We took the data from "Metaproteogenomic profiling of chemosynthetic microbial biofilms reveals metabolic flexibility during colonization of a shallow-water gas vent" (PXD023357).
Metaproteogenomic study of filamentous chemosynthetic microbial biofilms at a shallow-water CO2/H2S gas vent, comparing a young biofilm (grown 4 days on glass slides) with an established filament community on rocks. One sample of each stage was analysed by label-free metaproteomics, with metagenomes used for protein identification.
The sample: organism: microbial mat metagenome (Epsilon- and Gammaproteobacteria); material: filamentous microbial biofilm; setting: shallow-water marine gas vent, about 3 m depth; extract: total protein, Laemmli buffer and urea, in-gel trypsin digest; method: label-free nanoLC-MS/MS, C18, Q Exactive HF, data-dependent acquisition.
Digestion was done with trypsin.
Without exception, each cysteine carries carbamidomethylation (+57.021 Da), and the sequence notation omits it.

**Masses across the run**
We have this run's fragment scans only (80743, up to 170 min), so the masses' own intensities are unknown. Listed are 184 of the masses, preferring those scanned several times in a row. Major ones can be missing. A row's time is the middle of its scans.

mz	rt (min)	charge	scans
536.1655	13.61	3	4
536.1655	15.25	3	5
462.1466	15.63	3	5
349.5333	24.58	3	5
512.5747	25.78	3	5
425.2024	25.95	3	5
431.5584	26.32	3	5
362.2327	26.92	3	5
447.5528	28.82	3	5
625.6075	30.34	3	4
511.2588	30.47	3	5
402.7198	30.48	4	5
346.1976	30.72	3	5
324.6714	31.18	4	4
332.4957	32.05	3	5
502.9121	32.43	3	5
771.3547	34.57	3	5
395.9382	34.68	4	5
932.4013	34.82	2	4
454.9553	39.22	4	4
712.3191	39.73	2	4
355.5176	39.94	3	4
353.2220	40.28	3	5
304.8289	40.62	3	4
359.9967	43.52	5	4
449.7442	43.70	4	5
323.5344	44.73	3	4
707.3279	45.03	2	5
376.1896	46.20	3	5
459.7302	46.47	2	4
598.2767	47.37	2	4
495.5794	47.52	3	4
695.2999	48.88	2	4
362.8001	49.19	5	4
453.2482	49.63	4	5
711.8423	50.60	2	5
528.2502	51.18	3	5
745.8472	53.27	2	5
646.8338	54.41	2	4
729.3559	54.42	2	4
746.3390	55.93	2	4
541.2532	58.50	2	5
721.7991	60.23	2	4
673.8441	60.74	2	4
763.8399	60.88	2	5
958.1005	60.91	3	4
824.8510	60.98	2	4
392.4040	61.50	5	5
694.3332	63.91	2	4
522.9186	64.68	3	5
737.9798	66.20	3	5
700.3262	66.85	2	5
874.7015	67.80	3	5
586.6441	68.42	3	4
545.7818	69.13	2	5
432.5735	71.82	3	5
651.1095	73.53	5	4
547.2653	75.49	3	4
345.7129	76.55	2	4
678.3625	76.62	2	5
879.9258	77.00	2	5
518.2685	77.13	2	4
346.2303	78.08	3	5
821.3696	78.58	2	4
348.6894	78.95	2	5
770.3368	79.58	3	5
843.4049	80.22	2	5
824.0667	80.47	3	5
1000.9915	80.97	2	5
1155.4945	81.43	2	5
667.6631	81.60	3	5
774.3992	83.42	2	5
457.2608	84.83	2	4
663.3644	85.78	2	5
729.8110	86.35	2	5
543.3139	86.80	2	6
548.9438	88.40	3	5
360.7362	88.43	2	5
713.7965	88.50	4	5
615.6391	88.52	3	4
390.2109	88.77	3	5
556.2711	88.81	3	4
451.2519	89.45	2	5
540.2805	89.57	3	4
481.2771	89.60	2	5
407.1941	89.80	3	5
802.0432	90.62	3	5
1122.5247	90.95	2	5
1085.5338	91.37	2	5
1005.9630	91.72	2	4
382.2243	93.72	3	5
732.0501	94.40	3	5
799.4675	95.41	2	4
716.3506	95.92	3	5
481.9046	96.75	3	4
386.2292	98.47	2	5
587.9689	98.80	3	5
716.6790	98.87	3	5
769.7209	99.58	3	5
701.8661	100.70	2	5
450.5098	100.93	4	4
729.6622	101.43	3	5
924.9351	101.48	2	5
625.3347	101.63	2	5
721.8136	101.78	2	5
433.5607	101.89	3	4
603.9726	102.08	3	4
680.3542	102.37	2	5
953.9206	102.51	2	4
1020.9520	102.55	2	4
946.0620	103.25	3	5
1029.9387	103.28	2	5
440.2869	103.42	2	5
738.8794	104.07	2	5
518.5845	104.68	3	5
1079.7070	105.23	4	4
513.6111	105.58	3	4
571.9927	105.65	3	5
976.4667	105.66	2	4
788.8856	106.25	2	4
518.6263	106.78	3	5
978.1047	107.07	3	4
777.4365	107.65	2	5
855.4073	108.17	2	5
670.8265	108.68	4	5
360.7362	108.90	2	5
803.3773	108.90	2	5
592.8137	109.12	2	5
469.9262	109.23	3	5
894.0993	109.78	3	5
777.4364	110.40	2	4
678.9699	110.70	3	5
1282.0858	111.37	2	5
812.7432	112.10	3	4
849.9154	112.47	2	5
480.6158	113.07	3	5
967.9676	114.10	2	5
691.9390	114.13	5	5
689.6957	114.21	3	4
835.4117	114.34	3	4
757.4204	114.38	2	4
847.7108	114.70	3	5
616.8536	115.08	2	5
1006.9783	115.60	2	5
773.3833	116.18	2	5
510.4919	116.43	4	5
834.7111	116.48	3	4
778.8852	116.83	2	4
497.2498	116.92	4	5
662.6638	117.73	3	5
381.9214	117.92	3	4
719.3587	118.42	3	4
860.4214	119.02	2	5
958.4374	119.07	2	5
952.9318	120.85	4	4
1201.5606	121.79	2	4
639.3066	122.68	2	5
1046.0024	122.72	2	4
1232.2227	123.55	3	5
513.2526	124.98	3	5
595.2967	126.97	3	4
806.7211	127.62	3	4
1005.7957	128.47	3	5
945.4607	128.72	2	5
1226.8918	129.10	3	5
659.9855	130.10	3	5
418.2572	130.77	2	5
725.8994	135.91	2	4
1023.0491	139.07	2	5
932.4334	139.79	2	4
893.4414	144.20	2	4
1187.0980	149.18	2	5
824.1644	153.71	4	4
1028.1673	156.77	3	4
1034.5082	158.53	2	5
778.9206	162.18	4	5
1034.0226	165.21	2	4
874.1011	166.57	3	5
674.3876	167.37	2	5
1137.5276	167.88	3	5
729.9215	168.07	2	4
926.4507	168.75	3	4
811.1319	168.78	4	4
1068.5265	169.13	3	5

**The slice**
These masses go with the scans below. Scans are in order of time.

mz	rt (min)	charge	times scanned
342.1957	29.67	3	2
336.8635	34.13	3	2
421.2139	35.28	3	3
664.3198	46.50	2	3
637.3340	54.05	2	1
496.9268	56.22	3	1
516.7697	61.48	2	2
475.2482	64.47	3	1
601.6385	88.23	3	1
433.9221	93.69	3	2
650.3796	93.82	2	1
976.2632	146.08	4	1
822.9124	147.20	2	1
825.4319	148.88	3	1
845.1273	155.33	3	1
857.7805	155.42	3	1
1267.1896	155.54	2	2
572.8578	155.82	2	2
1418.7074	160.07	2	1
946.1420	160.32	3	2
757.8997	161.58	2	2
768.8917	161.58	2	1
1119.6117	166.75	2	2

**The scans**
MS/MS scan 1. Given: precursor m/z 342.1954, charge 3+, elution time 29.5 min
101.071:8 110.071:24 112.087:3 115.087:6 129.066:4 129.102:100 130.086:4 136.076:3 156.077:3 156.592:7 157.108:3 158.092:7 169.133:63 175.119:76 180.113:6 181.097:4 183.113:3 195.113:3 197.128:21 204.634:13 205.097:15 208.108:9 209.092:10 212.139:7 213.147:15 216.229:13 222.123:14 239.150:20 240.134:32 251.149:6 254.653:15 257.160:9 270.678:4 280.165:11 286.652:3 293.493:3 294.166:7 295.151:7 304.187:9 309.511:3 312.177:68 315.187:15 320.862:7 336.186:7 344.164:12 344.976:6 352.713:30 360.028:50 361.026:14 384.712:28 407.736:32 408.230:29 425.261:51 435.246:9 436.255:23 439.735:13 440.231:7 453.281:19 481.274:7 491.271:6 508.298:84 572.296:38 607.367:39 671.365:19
What each peak is: 175.119: y1, 312.177: y2, 156.592: y2^2, 425.261: y3, 572.296: y4, 286.652: y4^2, 671.365: y5, 336.186: y5^2, 384.712: y6^2, 257.160: b2, 453.281: b4, 157.108: y1-H2O, 158.092: y1-NH3, 294.166: y2-H2O, 295.151: y2-NH3, 408.230: y3-NH3, 508.298: y4-CH4SO, 254.653: y4-CH4SO^2, 607.367: y5-CH4SO, 304.187: y5-CH4SO^2, 352.713: y6-CH4SO^2, 440.231: y7-NH3^2, 239.150: b2-H2O, 240.134: b2-NH3, 436.255: b4-NH3, 320.862: parent-CH4SO^3, 344.164: internal PVM(ox), 101.071: immonium Q, 110.071: immonium H, 112.087: immonium R-NH3
Best hit: KQPVM(ox)IHR [secure, 99%]

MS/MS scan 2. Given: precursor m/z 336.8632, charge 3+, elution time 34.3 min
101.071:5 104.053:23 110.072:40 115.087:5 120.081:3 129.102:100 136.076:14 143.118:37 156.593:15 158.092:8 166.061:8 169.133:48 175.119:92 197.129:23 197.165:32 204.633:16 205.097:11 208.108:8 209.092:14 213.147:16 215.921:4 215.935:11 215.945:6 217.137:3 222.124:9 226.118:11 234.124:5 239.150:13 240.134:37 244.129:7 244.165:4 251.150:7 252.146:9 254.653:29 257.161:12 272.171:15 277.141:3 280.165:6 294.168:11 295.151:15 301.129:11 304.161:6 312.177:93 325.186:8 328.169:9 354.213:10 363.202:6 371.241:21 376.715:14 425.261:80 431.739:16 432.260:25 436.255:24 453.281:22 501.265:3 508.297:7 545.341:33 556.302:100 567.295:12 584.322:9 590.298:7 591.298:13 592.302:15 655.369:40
Relative to scan 1, this peptide measures about 16.00 Da lighter. Shared peaks include scan 1's b2, b4, y1, y2, y2^2 and y3. Shifted by that mass, divided by the ion's charge: scan 1's y4 to 556.302, y5 to 655.369, y6^2 to 376.715.
What each peak is: 175.119: y1, 312.177: y2, 156.593: y2^2, 425.261: y3, 556.302: y4, 655.369: y5, 376.715: y6^2, 257.161: b2, 354.213: b3, 453.281: b4, 584.322: b5, 158.092: y1-NH3, 294.168: y2-H2O, 295.151: y2-NH3, 239.150: b2-H2O, 240.134: b2-NH3, 120.081: b2-H2O^2, 436.255: b4-NH3, 567.295: b5-NH3, 169.133: internal PV-CO, 197.129: internal PV, 226.118: internal QP, 251.150: internal IH, 325.186: internal QPV, 328.169: internal PVM, 101.071: immonium Q, 104.053: immonium M, 110.072: immonium H
Best hit: KQPVMIHR [secure, 99%]

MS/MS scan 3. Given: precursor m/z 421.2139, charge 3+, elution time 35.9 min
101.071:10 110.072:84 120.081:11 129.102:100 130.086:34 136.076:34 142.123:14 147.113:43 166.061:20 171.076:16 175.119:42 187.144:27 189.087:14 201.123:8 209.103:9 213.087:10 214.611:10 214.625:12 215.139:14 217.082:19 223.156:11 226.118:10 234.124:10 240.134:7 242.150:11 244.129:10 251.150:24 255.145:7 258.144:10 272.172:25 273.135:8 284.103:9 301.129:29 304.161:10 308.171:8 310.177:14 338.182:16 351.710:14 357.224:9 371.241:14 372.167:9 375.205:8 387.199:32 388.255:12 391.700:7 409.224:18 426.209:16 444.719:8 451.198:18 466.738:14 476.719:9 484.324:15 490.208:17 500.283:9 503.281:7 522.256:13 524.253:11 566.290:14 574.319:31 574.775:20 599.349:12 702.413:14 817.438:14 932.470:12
What each peak is: 147.113: y1, 388.255: y3, 503.281: y4, 574.319: y5, 702.413: y6, 351.710: y6^2, 817.438: y7, 409.224: y7^2, 932.470: y8, 466.738: y8^2, 524.253: y9^2, 574.775: y10^2, 215.139: b2, 129.102: y1-H2O, 130.086: y1-NH3, 258.144: y2-NH3, 187.144: a2, 101.071: immonium Q
Best hit: ITDDN(deam)KADLQK [secure, 99%]

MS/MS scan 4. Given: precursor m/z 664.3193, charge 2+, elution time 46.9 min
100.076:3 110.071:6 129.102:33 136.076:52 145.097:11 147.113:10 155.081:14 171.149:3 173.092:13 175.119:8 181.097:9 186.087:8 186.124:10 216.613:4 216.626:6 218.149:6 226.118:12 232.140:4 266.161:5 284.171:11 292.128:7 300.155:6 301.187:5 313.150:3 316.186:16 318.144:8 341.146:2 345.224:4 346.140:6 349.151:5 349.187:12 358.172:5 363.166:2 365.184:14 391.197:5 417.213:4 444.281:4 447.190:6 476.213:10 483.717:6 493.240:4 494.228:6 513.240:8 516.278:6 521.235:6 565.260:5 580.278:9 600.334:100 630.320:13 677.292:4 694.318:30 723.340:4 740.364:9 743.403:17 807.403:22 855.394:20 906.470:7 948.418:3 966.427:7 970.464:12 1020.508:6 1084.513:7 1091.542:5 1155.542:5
What each peak is: 147.113: y1, 218.149: y2, 365.184: y3, 493.240: y4, 580.278: y5, 694.318: y6, 807.403: y7, 970.464: y8, 1084.513: y9, 1155.542: y10, 173.092: b2, 358.172: b4, 521.235: b5, 129.102: y1-H2O, 301.187: y3-CH4SO, 476.213: y4-NH3, 516.278: y5-CH4SO, 630.320: y6-CH4SO, 677.292: y6-NH3, 743.403: y7-CH4SO, 906.470: y8-CH4SO, 1020.508: y9-CH4SO, 1091.542: y10-CH4SO, 155.081: b2-H2O, 226.118: b3-H2O, 341.146: b4-NH3, 145.097: a2, 349.151: internal ANY, 391.197: internal NYL, 136.076: immonium Y
Best hit: ATANYLNSQM(ox)AK [secure, 99%]

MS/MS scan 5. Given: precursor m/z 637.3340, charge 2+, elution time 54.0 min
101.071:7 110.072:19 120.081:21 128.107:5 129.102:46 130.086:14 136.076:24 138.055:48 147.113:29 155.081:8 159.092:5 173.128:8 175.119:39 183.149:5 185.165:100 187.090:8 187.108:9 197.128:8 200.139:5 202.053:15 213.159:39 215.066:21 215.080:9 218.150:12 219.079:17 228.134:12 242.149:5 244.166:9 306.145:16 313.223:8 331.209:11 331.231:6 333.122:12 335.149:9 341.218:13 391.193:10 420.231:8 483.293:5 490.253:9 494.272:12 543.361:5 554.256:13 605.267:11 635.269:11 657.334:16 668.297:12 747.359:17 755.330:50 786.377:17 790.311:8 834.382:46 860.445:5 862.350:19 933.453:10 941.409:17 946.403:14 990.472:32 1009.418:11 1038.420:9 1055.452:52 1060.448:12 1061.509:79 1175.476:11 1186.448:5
What each peak is: 147.113: y1, 490.253: y4, 834.382: y7, 933.453: y8, 990.472: y9, 1061.509: y10, 213.159: b2, 341.218: b4, 129.102: y1-H2O, 130.086: y1-NH3, 185.165: a2, 313.223: a4, 228.134: internal AGV, 242.149: internal IAG, 101.071: immonium Q
Best hit: VIAGVSQEDEVK [secure, 98%]

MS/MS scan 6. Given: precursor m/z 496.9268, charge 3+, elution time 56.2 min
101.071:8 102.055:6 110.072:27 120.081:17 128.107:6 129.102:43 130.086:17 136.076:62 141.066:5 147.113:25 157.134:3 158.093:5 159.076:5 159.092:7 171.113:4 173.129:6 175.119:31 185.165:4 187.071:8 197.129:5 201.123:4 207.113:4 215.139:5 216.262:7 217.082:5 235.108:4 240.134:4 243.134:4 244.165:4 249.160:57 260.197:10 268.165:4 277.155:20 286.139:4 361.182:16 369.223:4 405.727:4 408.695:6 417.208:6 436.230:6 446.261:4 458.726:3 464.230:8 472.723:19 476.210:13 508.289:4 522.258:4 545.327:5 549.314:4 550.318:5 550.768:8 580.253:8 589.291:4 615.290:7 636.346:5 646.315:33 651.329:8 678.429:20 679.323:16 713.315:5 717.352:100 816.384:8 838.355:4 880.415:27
What each peak is: 147.113: y1, 260.197: y2, 446.261: y4, 545.327: y5, 405.727: y7^2, 580.253: b4, 679.323: b5, 816.384: b6, 408.695: b6^2, 472.723: b7^2, 522.258: b8^2, 550.768: b9^2, 615.290: b10^2, 129.102: y1-H2O, 130.086: y1-NH3, 651.329: a5, 286.139: internal VGE, 101.071: immonium Q, 102.055: immonium E, 110.072: immonium H, 136.076: immonium Y
Best hit: RMEYVHQVGELK [secure, 99%]
Probably co-isolated: IYAGIDADR/2 at m/z 497.25, with 175.119: y1, 277.155: b2, 361.182: y3, 476.210: y4, 589.291: y5, 646.315: y6, 717.352: y7, 880.415: y8

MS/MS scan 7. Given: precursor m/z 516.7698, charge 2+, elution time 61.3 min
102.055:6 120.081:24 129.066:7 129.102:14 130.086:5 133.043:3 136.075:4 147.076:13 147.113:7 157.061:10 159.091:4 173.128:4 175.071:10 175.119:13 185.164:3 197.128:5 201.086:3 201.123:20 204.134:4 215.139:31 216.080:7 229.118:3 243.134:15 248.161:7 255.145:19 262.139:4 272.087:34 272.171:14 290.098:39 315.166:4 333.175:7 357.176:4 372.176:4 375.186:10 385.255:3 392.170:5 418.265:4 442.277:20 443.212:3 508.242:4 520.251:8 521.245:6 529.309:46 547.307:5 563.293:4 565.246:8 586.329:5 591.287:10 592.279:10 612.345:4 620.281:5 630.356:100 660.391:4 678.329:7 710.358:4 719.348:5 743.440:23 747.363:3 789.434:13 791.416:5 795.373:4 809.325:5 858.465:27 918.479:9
What each peak is: 175.119: y1, 272.171: y2, 385.255: y3, 442.277: y4, 529.309: y5, 630.356: y6, 743.440: y7, 858.465: y8, 175.071: b2, 290.098: b3, 255.145: y2-NH3, 612.345: y6-H2O, 157.061: b2-H2O, 272.087: b3-H2O, 147.076: a2, 197.128: internal IT-H2O, 201.123: internal DI-CO, 215.139: internal IT, 229.118: internal DI
Best hit: SSDITSGLPR [secure, 99%]

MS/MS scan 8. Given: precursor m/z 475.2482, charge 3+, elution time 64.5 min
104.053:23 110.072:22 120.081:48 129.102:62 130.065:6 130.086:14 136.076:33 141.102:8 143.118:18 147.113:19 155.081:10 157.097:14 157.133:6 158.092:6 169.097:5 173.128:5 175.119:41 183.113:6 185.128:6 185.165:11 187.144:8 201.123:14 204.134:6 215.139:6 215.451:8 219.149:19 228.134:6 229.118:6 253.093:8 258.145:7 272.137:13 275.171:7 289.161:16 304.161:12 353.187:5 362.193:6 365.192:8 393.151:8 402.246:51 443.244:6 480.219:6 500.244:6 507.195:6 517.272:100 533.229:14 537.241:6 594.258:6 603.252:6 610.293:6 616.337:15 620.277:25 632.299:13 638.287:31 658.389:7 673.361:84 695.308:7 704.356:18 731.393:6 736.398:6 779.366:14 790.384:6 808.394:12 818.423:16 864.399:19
What each peak is: 175.119: y1, 289.161: y2, 402.246: y3, 517.272: y4, 616.337: y5, 673.361: y6, 228.134: b2, 365.192: b3, 480.219: b4, 537.241: b5, 638.287: b6, 808.394: b8, 158.092: y1-NH3, 272.137: y2-NH3, 500.244: y4-NH3, 620.277: b6-H2O, 790.384: b8-H2O, 610.293: a6, 129.102: internal GV-CO, 157.097: internal GV, 187.144: internal TI-CO, 201.123: internal DL-CO, 215.139: internal TI, 229.118: internal DL, 253.093: internal HD, 110.072: immonium H
Best hit: INHDGTIGVDLNR [secure, 99%]

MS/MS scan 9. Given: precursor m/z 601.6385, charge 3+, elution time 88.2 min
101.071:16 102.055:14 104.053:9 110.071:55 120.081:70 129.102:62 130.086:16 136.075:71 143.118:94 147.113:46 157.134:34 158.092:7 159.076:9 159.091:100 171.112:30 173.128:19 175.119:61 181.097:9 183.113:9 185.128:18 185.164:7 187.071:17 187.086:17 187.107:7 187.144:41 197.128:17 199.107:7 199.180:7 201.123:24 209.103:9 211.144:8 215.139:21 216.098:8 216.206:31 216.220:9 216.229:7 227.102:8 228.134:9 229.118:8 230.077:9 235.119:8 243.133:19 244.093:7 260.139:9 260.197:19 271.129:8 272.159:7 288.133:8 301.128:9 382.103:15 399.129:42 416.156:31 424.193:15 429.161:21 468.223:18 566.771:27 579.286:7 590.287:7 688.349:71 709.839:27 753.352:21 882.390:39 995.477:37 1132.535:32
What each peak is: 175.119: y1, 590.287: y5, 753.352: y6, 995.477: y8, 1132.535: y9, 566.771: y9^2, 709.839: y12^2, 171.112: b2, 272.159: b3, 158.092: y1-NH3, 143.118: a2, 424.193: internal NTAH, 102.055: immonium E, 110.071: immonium H, 136.075: immonium Y
Best hit: GITINTAHVE(me)YETANR [outside chance, 30%]

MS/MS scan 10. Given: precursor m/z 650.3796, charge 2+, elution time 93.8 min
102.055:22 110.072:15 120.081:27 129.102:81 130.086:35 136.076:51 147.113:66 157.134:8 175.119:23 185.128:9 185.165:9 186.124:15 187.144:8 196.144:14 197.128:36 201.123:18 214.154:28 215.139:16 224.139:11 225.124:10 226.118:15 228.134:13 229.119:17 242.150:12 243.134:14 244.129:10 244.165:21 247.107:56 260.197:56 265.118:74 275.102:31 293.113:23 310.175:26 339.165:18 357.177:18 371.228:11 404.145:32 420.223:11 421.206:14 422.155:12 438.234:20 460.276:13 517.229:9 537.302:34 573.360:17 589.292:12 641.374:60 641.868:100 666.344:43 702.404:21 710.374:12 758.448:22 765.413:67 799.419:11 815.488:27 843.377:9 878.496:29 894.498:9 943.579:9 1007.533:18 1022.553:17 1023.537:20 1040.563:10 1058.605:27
What each peak is: nothing assigned
Best hit: no confident match

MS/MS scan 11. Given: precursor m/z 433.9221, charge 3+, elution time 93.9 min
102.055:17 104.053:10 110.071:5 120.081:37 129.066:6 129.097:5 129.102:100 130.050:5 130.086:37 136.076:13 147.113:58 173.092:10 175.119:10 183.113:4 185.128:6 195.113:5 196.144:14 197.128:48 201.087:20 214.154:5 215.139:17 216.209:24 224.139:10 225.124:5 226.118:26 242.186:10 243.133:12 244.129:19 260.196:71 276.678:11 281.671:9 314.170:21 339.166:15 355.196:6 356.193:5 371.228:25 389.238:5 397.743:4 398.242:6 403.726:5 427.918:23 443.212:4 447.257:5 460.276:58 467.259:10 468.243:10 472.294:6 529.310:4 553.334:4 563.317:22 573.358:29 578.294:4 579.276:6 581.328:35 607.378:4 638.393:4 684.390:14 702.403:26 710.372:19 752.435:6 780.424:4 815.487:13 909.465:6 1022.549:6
What each peak is: nothing assigned
Best hit: unknown

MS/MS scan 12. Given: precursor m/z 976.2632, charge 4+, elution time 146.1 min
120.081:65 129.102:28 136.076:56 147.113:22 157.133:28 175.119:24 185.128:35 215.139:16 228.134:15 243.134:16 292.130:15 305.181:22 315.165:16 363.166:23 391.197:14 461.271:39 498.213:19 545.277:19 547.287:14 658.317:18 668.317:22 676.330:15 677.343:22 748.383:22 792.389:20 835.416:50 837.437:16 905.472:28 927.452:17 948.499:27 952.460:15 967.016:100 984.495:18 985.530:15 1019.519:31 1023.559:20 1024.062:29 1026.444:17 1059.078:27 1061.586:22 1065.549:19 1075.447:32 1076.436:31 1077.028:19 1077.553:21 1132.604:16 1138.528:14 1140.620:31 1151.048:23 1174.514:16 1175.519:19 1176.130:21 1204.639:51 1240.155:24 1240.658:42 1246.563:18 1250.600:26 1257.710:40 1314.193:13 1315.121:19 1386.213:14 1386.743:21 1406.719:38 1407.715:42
What each peak is: 147.113: y1, 305.181: y3, 461.271: y5, 677.343: y7, 748.383: y8, 835.416: y9, 948.499: y10, 1061.586: y11, 1257.710: y13, 1386.743: y14, 967.016: y19^2, 1023.559: y20^2, 1059.078: y21^2, 1140.620: y22^2, 1176.130: y23^2, 1204.639: y24^2, 1240.155: y25^2, 792.389: b7, 905.472: b8, 1019.519: b10, 1132.604: b11, 129.102: y1-H2O, 157.133: internal AL-CO, 185.128: internal AL, 228.134: internal IGG, 292.130: internal GSF, 315.165: internal GIGS, 363.166: internal GSFA, 391.197: internal FDK, 547.287: internal PTGYK, 676.330: internal PTGYKE, 120.081: immonium F, 136.076: immonium Y, 1024.062: y20^2 isotope, 1240.658: y25^2 isotope
Best hit: STFDKNVIGGIGSFAGAYALPTGYKEPVILSATDGVGTK [secure, 99%]

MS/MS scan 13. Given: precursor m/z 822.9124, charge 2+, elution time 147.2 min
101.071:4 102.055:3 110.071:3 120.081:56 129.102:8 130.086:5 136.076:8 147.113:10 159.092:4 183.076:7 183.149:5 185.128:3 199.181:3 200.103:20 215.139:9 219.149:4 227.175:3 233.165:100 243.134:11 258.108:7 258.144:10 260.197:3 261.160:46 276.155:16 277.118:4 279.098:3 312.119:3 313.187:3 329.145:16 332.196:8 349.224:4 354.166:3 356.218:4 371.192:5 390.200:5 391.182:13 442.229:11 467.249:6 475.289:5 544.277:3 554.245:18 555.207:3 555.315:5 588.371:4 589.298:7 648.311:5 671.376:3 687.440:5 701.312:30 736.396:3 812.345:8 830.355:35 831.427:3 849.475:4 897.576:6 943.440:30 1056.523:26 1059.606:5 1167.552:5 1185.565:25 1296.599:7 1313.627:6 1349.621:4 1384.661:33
What each peak is: 147.113: y1, 276.155: y2, 391.182: y3, 554.245: y4, 701.312: y5, 830.355: y6, 943.440: y7, 1056.523: y8, 1185.565: y9, 1313.627: y10, 1384.661: y11, 261.160: b2, 332.196: b3, 589.298: b5, 129.102: y1-H2O, 130.086: y1-NH3, 258.144: y2-H2O, 812.345: y6-H2O, 1167.552: y9-H2O, 1296.599: y10-NH3, 648.311: y10-H2O^2, 233.165: a2, 185.128: internal IA, 199.181: internal LI-CO, 200.103: internal AQ, 215.139: internal EL-CO, 227.175: internal LI, 243.134: internal EL, 258.108: internal QE, 277.118: internal EF, 279.098: internal YD, 313.187: internal IAQ, 329.145: internal AQE, 356.218: internal ELI, 371.192: internal QEL, 390.200: internal IEF, 442.229: internal IAQE, 555.207: internal EFYD, 101.071: immonium Q, 102.055: immonium E, 120.081: immonium F, 136.076: immonium Y
Best hit: FIAQELIEFYDEK [secure, 99%]

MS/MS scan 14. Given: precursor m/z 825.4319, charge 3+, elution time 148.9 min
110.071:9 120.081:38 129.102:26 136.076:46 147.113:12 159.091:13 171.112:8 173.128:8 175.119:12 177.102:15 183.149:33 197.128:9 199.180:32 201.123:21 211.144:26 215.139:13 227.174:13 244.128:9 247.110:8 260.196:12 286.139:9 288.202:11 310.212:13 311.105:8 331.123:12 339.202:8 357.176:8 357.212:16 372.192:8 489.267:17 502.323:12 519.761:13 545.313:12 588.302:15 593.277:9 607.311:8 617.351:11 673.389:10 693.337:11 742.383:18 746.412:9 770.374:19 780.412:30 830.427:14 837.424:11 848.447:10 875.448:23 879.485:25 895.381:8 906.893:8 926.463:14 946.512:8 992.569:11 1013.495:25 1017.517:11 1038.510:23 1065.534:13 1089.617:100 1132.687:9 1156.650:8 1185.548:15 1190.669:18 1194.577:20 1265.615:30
What each peak is: 147.113: y1, 260.196: y2, 502.323: y4, 617.351: y5, 780.412: y6, 879.485: y7, 992.569: y8, 1089.617: y9, 545.313: y9^2, 1190.669: y10, 227.174: b2, 746.412: b6, 875.448: b7, 1038.510: b8, 519.761: b8^2, 1185.548: b9, 593.277: b9^2, 693.337: b11^2, 129.102: y1-H2O, 199.180: a2, 173.128: internal VT-CO, 183.149: internal PL-CO, 201.123: internal VT, 211.144: internal PL, 244.128: internal DK, 247.110: internal M(ox)V, 310.212: internal PLV, 311.105: internal YM(ox), 357.212: internal LDK, 588.302: internal PLVYD, 120.081: immonium F, 136.076: immonium Y
Best hit: LLDKEFEYM(ox)VTPLVYDLELK [secure, 99%]

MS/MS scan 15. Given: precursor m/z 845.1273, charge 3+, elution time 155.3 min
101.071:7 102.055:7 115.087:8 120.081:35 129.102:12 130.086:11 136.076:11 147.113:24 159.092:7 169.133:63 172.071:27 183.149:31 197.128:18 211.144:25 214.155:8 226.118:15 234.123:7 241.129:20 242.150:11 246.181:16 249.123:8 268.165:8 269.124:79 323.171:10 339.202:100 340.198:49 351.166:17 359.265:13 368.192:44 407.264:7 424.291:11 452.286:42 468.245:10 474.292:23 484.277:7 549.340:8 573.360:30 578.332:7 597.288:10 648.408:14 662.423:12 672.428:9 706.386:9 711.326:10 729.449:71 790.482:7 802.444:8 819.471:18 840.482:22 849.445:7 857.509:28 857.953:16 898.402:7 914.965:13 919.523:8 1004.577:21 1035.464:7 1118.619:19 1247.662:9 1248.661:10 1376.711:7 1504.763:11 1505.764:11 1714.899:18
What each peak is: 147.113: y1, 246.181: y2, 359.265: y3, 474.292: y4, 573.360: y5, 672.428: y6, 729.449: y7, 857.509: y8, 1004.577: y9, 1118.619: y10, 1247.662: y11, 1376.711: y12, 1504.763: y14, 1714.899: y16, 857.953: y16^2, 172.071: b2, 269.124: b3, 368.192: b4, 578.332: b6, 706.386: b7, 819.471: b8, 129.102: y1-H2O, 130.086: y1-NH3, 840.482: y8-NH3, 849.445: y16-NH3^2, 351.166: b4-NH3, 802.444: b8-NH3, 241.129: a3, 340.198: a4, 169.133: internal PV-CO, 183.149: internal PI-CO, 197.128: internal PV, 211.144: internal PI, 214.155: internal IQ-CO, 242.150: internal IQ, 268.165: internal PIG, 339.202: internal PIQ, 407.264: internal PVPI, 452.286: internal PIQL, 468.245: internal PIGAE, 549.340: internal PIQLP, 597.288: internal PIGAEE, 648.408: internal PVPIQL, 662.423: internal PIQLPI, 101.071: immonium Q, 102.055: immonium E, 120.081: immonium F, 1248.661: y11 isotope, 1505.764: y14 isotope
Best hit: GNPVPIQLPIGAEENFQGVVDLVK [secure, 99%]

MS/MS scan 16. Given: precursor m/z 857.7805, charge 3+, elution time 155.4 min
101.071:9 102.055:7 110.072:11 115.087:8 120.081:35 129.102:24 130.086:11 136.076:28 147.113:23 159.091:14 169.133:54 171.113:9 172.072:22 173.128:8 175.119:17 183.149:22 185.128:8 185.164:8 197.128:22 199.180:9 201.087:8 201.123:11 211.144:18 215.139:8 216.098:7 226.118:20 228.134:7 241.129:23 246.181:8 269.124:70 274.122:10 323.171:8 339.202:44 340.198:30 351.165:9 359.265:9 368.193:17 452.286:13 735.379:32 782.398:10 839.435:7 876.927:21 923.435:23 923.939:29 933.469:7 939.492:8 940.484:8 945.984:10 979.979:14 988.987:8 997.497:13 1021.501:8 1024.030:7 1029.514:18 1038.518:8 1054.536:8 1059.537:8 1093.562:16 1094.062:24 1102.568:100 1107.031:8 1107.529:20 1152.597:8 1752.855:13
What each peak is: 147.113: y1, 246.181: y2, 359.265: y3, 1752.855: y16, 876.927: y16^2, 933.469: y17^2, 997.497: y18^2, 1102.568: y20^2, 172.072: b2, 269.124: b3, 368.193: b4, 129.102: y1-H2O, 130.086: y1-NH3, 988.987: y18-NH3^2, 1093.562: y20-H2O^2, 1094.062: y20-NH3^2, 351.165: b4-NH3, 241.129: a3, 340.198: a4, 339.202: internal PIQ, 452.286: internal PIQL, 101.071: immonium Q, 102.055: immonium E, 120.081: immonium F
Best hit: GNPVPIQLPIGAEENFQGVVDLVK with a potassium ion in place of a proton (+37.956 Da); the site is not settled [uncertain, 40%]

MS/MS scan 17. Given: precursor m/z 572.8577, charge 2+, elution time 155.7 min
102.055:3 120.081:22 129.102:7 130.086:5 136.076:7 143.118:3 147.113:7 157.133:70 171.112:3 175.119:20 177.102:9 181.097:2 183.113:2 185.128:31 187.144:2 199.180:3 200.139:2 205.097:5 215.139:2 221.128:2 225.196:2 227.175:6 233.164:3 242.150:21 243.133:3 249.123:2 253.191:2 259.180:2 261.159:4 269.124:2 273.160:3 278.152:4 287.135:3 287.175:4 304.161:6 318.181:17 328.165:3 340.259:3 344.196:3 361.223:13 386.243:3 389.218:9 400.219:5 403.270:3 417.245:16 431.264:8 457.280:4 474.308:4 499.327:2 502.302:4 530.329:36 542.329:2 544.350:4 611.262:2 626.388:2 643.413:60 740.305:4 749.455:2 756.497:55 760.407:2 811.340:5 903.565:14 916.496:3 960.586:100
What each peak is: 175.119: y1, 304.161: y2, 417.245: y3, 530.329: y4, 643.413: y5, 756.497: y6, 903.565: y7, 960.586: y8, 185.128: b2, 242.150: b3, 389.218: b4, 502.302: b5, 287.135: y2-NH3, 400.219: y3-NH3, 626.388: y5-NH3, 157.133: a2, 361.223: a4, 474.308: a5, 143.118: internal LG-CO, 171.112: internal LG, 177.102: internal GF-CO, 199.180: internal LL-CO, 205.097: internal GF, 215.139: internal LE-CO, 227.175: internal LL, 233.164: internal FL-CO, 243.133: internal LE, 261.159: internal FL, 318.181: internal LGF, 340.259: internal LLI, 431.264: internal LGFL, 102.055: immonium E, 120.081: immonium F
Best hit: ALGFLLILER [secure, 99%]

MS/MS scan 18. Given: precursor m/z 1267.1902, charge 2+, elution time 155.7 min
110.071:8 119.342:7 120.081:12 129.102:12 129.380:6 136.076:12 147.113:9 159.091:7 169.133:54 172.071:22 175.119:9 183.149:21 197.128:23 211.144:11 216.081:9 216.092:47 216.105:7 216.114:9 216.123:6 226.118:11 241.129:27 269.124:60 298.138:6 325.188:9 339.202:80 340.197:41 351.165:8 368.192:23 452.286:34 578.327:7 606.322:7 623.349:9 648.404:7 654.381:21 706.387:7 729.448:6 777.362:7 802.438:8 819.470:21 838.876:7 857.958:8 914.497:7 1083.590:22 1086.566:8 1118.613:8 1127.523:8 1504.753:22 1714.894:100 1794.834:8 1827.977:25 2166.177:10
Same neutral mass as scan 15, in a different charge state and at about the same time. Shared peaks include that scan's b7, b8, y1, y7, y10, y14, y16 and y16^2.
What each peak is: 147.113: y1, 729.448: y7, 1118.613: y10, 1504.753: y14, 1714.894: y16, 857.958: y16^2, 1827.977: y17, 914.497: y17^2, 2166.177: y20, 1083.590: y20^2, 172.071: b2, 269.124: b3, 368.192: b4, 578.327: b6, 706.387: b7, 819.470: b8, 129.102: y1-H2O, 351.165: b4-NH3, 802.438: b8-NH3, 241.129: a3, 340.197: a4, 169.133: internal PV-CO, 183.149: internal PI-CO, 197.128: internal PV, 211.144: internal PI, 339.202: internal PIQ, 452.286: internal PIQL, 648.404: internal PVPIQL, 120.081: immonium F
Best hit: GNPVPIQLPIGAEENFQGVVDLVK [probable, 90%]

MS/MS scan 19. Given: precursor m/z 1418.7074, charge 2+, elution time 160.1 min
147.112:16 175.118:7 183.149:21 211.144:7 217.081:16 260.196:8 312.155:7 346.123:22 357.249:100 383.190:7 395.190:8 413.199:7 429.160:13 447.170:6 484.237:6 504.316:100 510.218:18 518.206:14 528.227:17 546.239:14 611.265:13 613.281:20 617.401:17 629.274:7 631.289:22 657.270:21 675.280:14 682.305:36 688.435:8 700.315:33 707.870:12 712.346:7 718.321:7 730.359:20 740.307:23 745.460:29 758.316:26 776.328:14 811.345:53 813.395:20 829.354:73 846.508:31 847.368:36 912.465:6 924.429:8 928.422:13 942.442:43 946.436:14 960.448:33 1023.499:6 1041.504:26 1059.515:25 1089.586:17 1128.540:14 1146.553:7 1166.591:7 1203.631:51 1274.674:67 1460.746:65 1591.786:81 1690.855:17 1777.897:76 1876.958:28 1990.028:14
What each peak is: 147.112: y1, 260.196: y2, 357.249: y3, 504.316: y4, 617.401: y5, 688.435: y6, 745.460: y7, 846.508: y8, 1089.586: y10, 1203.631: y11, 1274.674: y12, 1460.746: y13, 1591.786: y14, 1690.855: y15, 1777.897: y16, 1876.958: y17, 1990.028: y18, 217.081: b2, 546.239: b5, 675.280: b6, 776.328: b7, 847.368: b8, 960.448: b9, 1059.515: b10, 1146.553: b11, 312.155: b3-H2O, 413.199: b4-H2O, 528.227: b5-H2O, 657.270: b6-H2O, 758.316: b7-H2O, 829.354: b8-H2O, 942.442: b9-H2O, 1041.504: b10-H2O, 1128.540: b11-H2O, 183.149: internal PI-CO, 211.144: internal PI, 346.123: internal TDE, 447.170: internal TDET
Best hit: ESITDETALVSVMWANNETGAIFPIK [secure, 99%]

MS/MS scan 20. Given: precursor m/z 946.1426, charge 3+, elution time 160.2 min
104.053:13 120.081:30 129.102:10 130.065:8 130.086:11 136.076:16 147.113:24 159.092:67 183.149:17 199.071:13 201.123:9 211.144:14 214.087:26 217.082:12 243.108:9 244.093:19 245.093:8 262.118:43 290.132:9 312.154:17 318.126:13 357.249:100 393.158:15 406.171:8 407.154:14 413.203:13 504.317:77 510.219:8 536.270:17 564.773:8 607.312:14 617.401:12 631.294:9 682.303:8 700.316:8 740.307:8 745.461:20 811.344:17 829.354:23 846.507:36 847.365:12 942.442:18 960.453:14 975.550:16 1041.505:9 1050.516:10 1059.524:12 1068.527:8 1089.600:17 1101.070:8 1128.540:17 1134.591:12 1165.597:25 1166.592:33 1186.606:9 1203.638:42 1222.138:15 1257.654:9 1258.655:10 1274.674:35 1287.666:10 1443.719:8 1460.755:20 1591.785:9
Same neutral mass as scan 19, at another charge and at about the same time. Recurring here: that scan's y5, y7, y8, y10, y11, y12, y13 and y14.
What each peak is: 147.113: y1, 357.249: y3, 504.317: y4, 617.401: y5, 745.461: y7, 846.507: y8, 975.550: y9, 1089.600: y10, 1203.638: y11, 1274.674: y12, 1460.755: y13, 1591.785: y14, 217.082: b2, 847.365: b8, 960.453: b9, 1059.524: b10, 129.102: y1-H2O, 130.086: y1-NH3, 1186.606: y11-NH3, 1257.654: y12-NH3, 1443.719: y13-NH3, 199.071: b2-H2O, 312.154: b3-H2O, 413.203: b4-H2O, 829.354: b8-H2O, 942.442: b9-H2O, 1041.505: b10-H2O, 1128.540: b11-H2O, 183.149: internal PI-CO, 201.123: internal SI, 211.144: internal PI, 244.093: internal NE, 290.132: internal MW-CO, 318.126: internal MW, 104.053: immonium M, 120.081: immonium F, 159.092: immonium W, 1258.655: y12-NH3 isotope
Best hit: ESITDETALVSVMWANNETGAIFPIK [secure, 99%]

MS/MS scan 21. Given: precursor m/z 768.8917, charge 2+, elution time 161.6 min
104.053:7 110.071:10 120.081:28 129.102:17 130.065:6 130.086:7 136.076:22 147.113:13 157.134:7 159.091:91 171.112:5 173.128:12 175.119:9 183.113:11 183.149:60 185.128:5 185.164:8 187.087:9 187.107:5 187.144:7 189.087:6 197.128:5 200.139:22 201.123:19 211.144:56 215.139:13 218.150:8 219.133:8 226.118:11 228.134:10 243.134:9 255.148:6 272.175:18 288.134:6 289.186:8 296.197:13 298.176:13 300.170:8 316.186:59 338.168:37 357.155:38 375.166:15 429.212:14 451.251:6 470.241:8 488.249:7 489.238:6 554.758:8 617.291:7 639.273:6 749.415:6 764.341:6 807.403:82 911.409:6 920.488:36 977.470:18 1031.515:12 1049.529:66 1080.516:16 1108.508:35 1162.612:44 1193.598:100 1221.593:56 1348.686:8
What each peak is: nothing assigned
Best hit: not identified

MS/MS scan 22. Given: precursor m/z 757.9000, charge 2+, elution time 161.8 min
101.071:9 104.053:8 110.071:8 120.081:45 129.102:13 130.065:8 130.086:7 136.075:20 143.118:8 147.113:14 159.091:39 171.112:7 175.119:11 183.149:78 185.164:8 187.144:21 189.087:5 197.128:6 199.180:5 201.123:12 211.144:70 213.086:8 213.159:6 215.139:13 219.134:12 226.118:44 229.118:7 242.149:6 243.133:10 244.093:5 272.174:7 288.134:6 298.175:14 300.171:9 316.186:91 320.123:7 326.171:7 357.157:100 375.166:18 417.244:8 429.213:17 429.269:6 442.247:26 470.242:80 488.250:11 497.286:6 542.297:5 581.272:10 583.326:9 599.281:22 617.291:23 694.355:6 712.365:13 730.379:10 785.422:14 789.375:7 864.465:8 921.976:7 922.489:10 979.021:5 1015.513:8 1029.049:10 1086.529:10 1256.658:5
What each peak is: 219.134: y2, 316.186: y3, 429.269: y4, 785.422: y7, 189.087: b2, 375.166: b3, 488.250: b4, 617.291: b5, 730.379: b6, 1086.529: b9, 201.123: y2-H2O, 298.175: y3-H2O, 542.297: y5-H2O, 357.157: b3-H2O, 470.242: b4-H2O, 599.281: b5-H2O, 712.365: b6-H2O, 183.149: internal IP-CO, 211.144: internal IP, 215.139: internal LE-CO, 226.118: internal PQ, 243.133: internal LE, 272.174: internal WL-CO, 288.134: internal TW, 300.171: internal WL, 429.213: internal WLE, 101.071: immonium Q, 104.053: immonium M, 159.091: immonium W
Best hit: STWLEIPQMIPLS [secure, 99%]

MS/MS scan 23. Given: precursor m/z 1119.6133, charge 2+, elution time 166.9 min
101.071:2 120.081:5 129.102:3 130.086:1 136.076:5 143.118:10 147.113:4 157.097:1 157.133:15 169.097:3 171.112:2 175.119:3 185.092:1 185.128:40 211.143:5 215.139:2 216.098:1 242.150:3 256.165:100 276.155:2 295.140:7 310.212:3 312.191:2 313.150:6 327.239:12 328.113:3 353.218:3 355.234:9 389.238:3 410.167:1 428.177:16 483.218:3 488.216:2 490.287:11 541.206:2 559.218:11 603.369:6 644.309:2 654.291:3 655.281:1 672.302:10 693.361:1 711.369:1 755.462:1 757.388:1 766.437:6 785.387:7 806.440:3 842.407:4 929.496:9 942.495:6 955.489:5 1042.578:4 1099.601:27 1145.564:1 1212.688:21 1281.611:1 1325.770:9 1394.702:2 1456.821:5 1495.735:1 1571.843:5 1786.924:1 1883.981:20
What each peak is: 147.113: y1, 276.155: y2, 389.238: y3, 490.287: y4, 603.369: y5, 766.437: y6, 929.496: y7, 1042.578: y8, 1099.601: y9, 1212.688: y10, 1325.770: y11, 1456.821: y12, 1571.843: y13, 1786.924: y15, 1883.981: y16, 942.495: y16^2, 185.128: b2, 256.165: b3, 355.234: b4, 129.102: y1-H2O, 130.086: y1-NH3, 157.133: a2, 327.239: a4, 143.118: internal AV-CO, 157.097: internal PS-CO, 171.112: internal AV, 185.092: internal PS, 215.139: internal LT, 216.098: internal SQ, 295.140: internal PSQ-H2O, 313.150: internal PSQ, 428.177: internal PSQD, 488.216: internal QDMI, 559.218: internal PSQDM, 672.302: internal PSQDMI, 101.071: immonium Q, 136.076: immonium Y
Best hit: AIAVPSQDMILGLYYLTLEK [secure, 99%]

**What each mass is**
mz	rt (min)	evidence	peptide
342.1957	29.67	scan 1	KQPVM(ox)IHR
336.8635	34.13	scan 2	KQPVMIHR
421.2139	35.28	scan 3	ITDDN(deam)KADLQK
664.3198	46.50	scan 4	ATANYLNSQM(ox)AK
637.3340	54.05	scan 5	VIAGVSQEDEVK
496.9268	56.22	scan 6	RMEYVHQVGELK
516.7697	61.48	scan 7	SSDITSGLPR
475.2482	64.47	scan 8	INHDGTIGVDLNR
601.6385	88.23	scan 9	GITINTAHVE(me)YETANR (only a guess)
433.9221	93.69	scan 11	unknown
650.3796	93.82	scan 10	unknown
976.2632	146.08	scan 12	STFDKNVIGGIGSFAGAYALPTGYKEPVILSATDGVGTK
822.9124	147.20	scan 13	FIAQELIEFYDEK
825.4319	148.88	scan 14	LLDKEFEYM(ox)VTPLVYDLELK
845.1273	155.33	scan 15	GNPVPIQLPIGAEENFQGVVDLVK
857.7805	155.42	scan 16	GNPVPIQLPIGAEENFQGVVDLVK, carrying a potassium ion in place of a proton (+37.956 Da) at an undetermined site (only a guess)
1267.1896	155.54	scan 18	GNPVPIQLPIGAEENFQGVVDLVK
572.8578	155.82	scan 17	ALGFLLILER
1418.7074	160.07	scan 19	ESITDETALVSVMWANNETGAIFPIK
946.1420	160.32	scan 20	ESITDETALVSVMWANNETGAIFPIK
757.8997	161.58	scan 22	STWLEIPQMIPLS
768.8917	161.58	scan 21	unknown
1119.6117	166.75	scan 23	AIAVPSQDMILGLYYLTLEK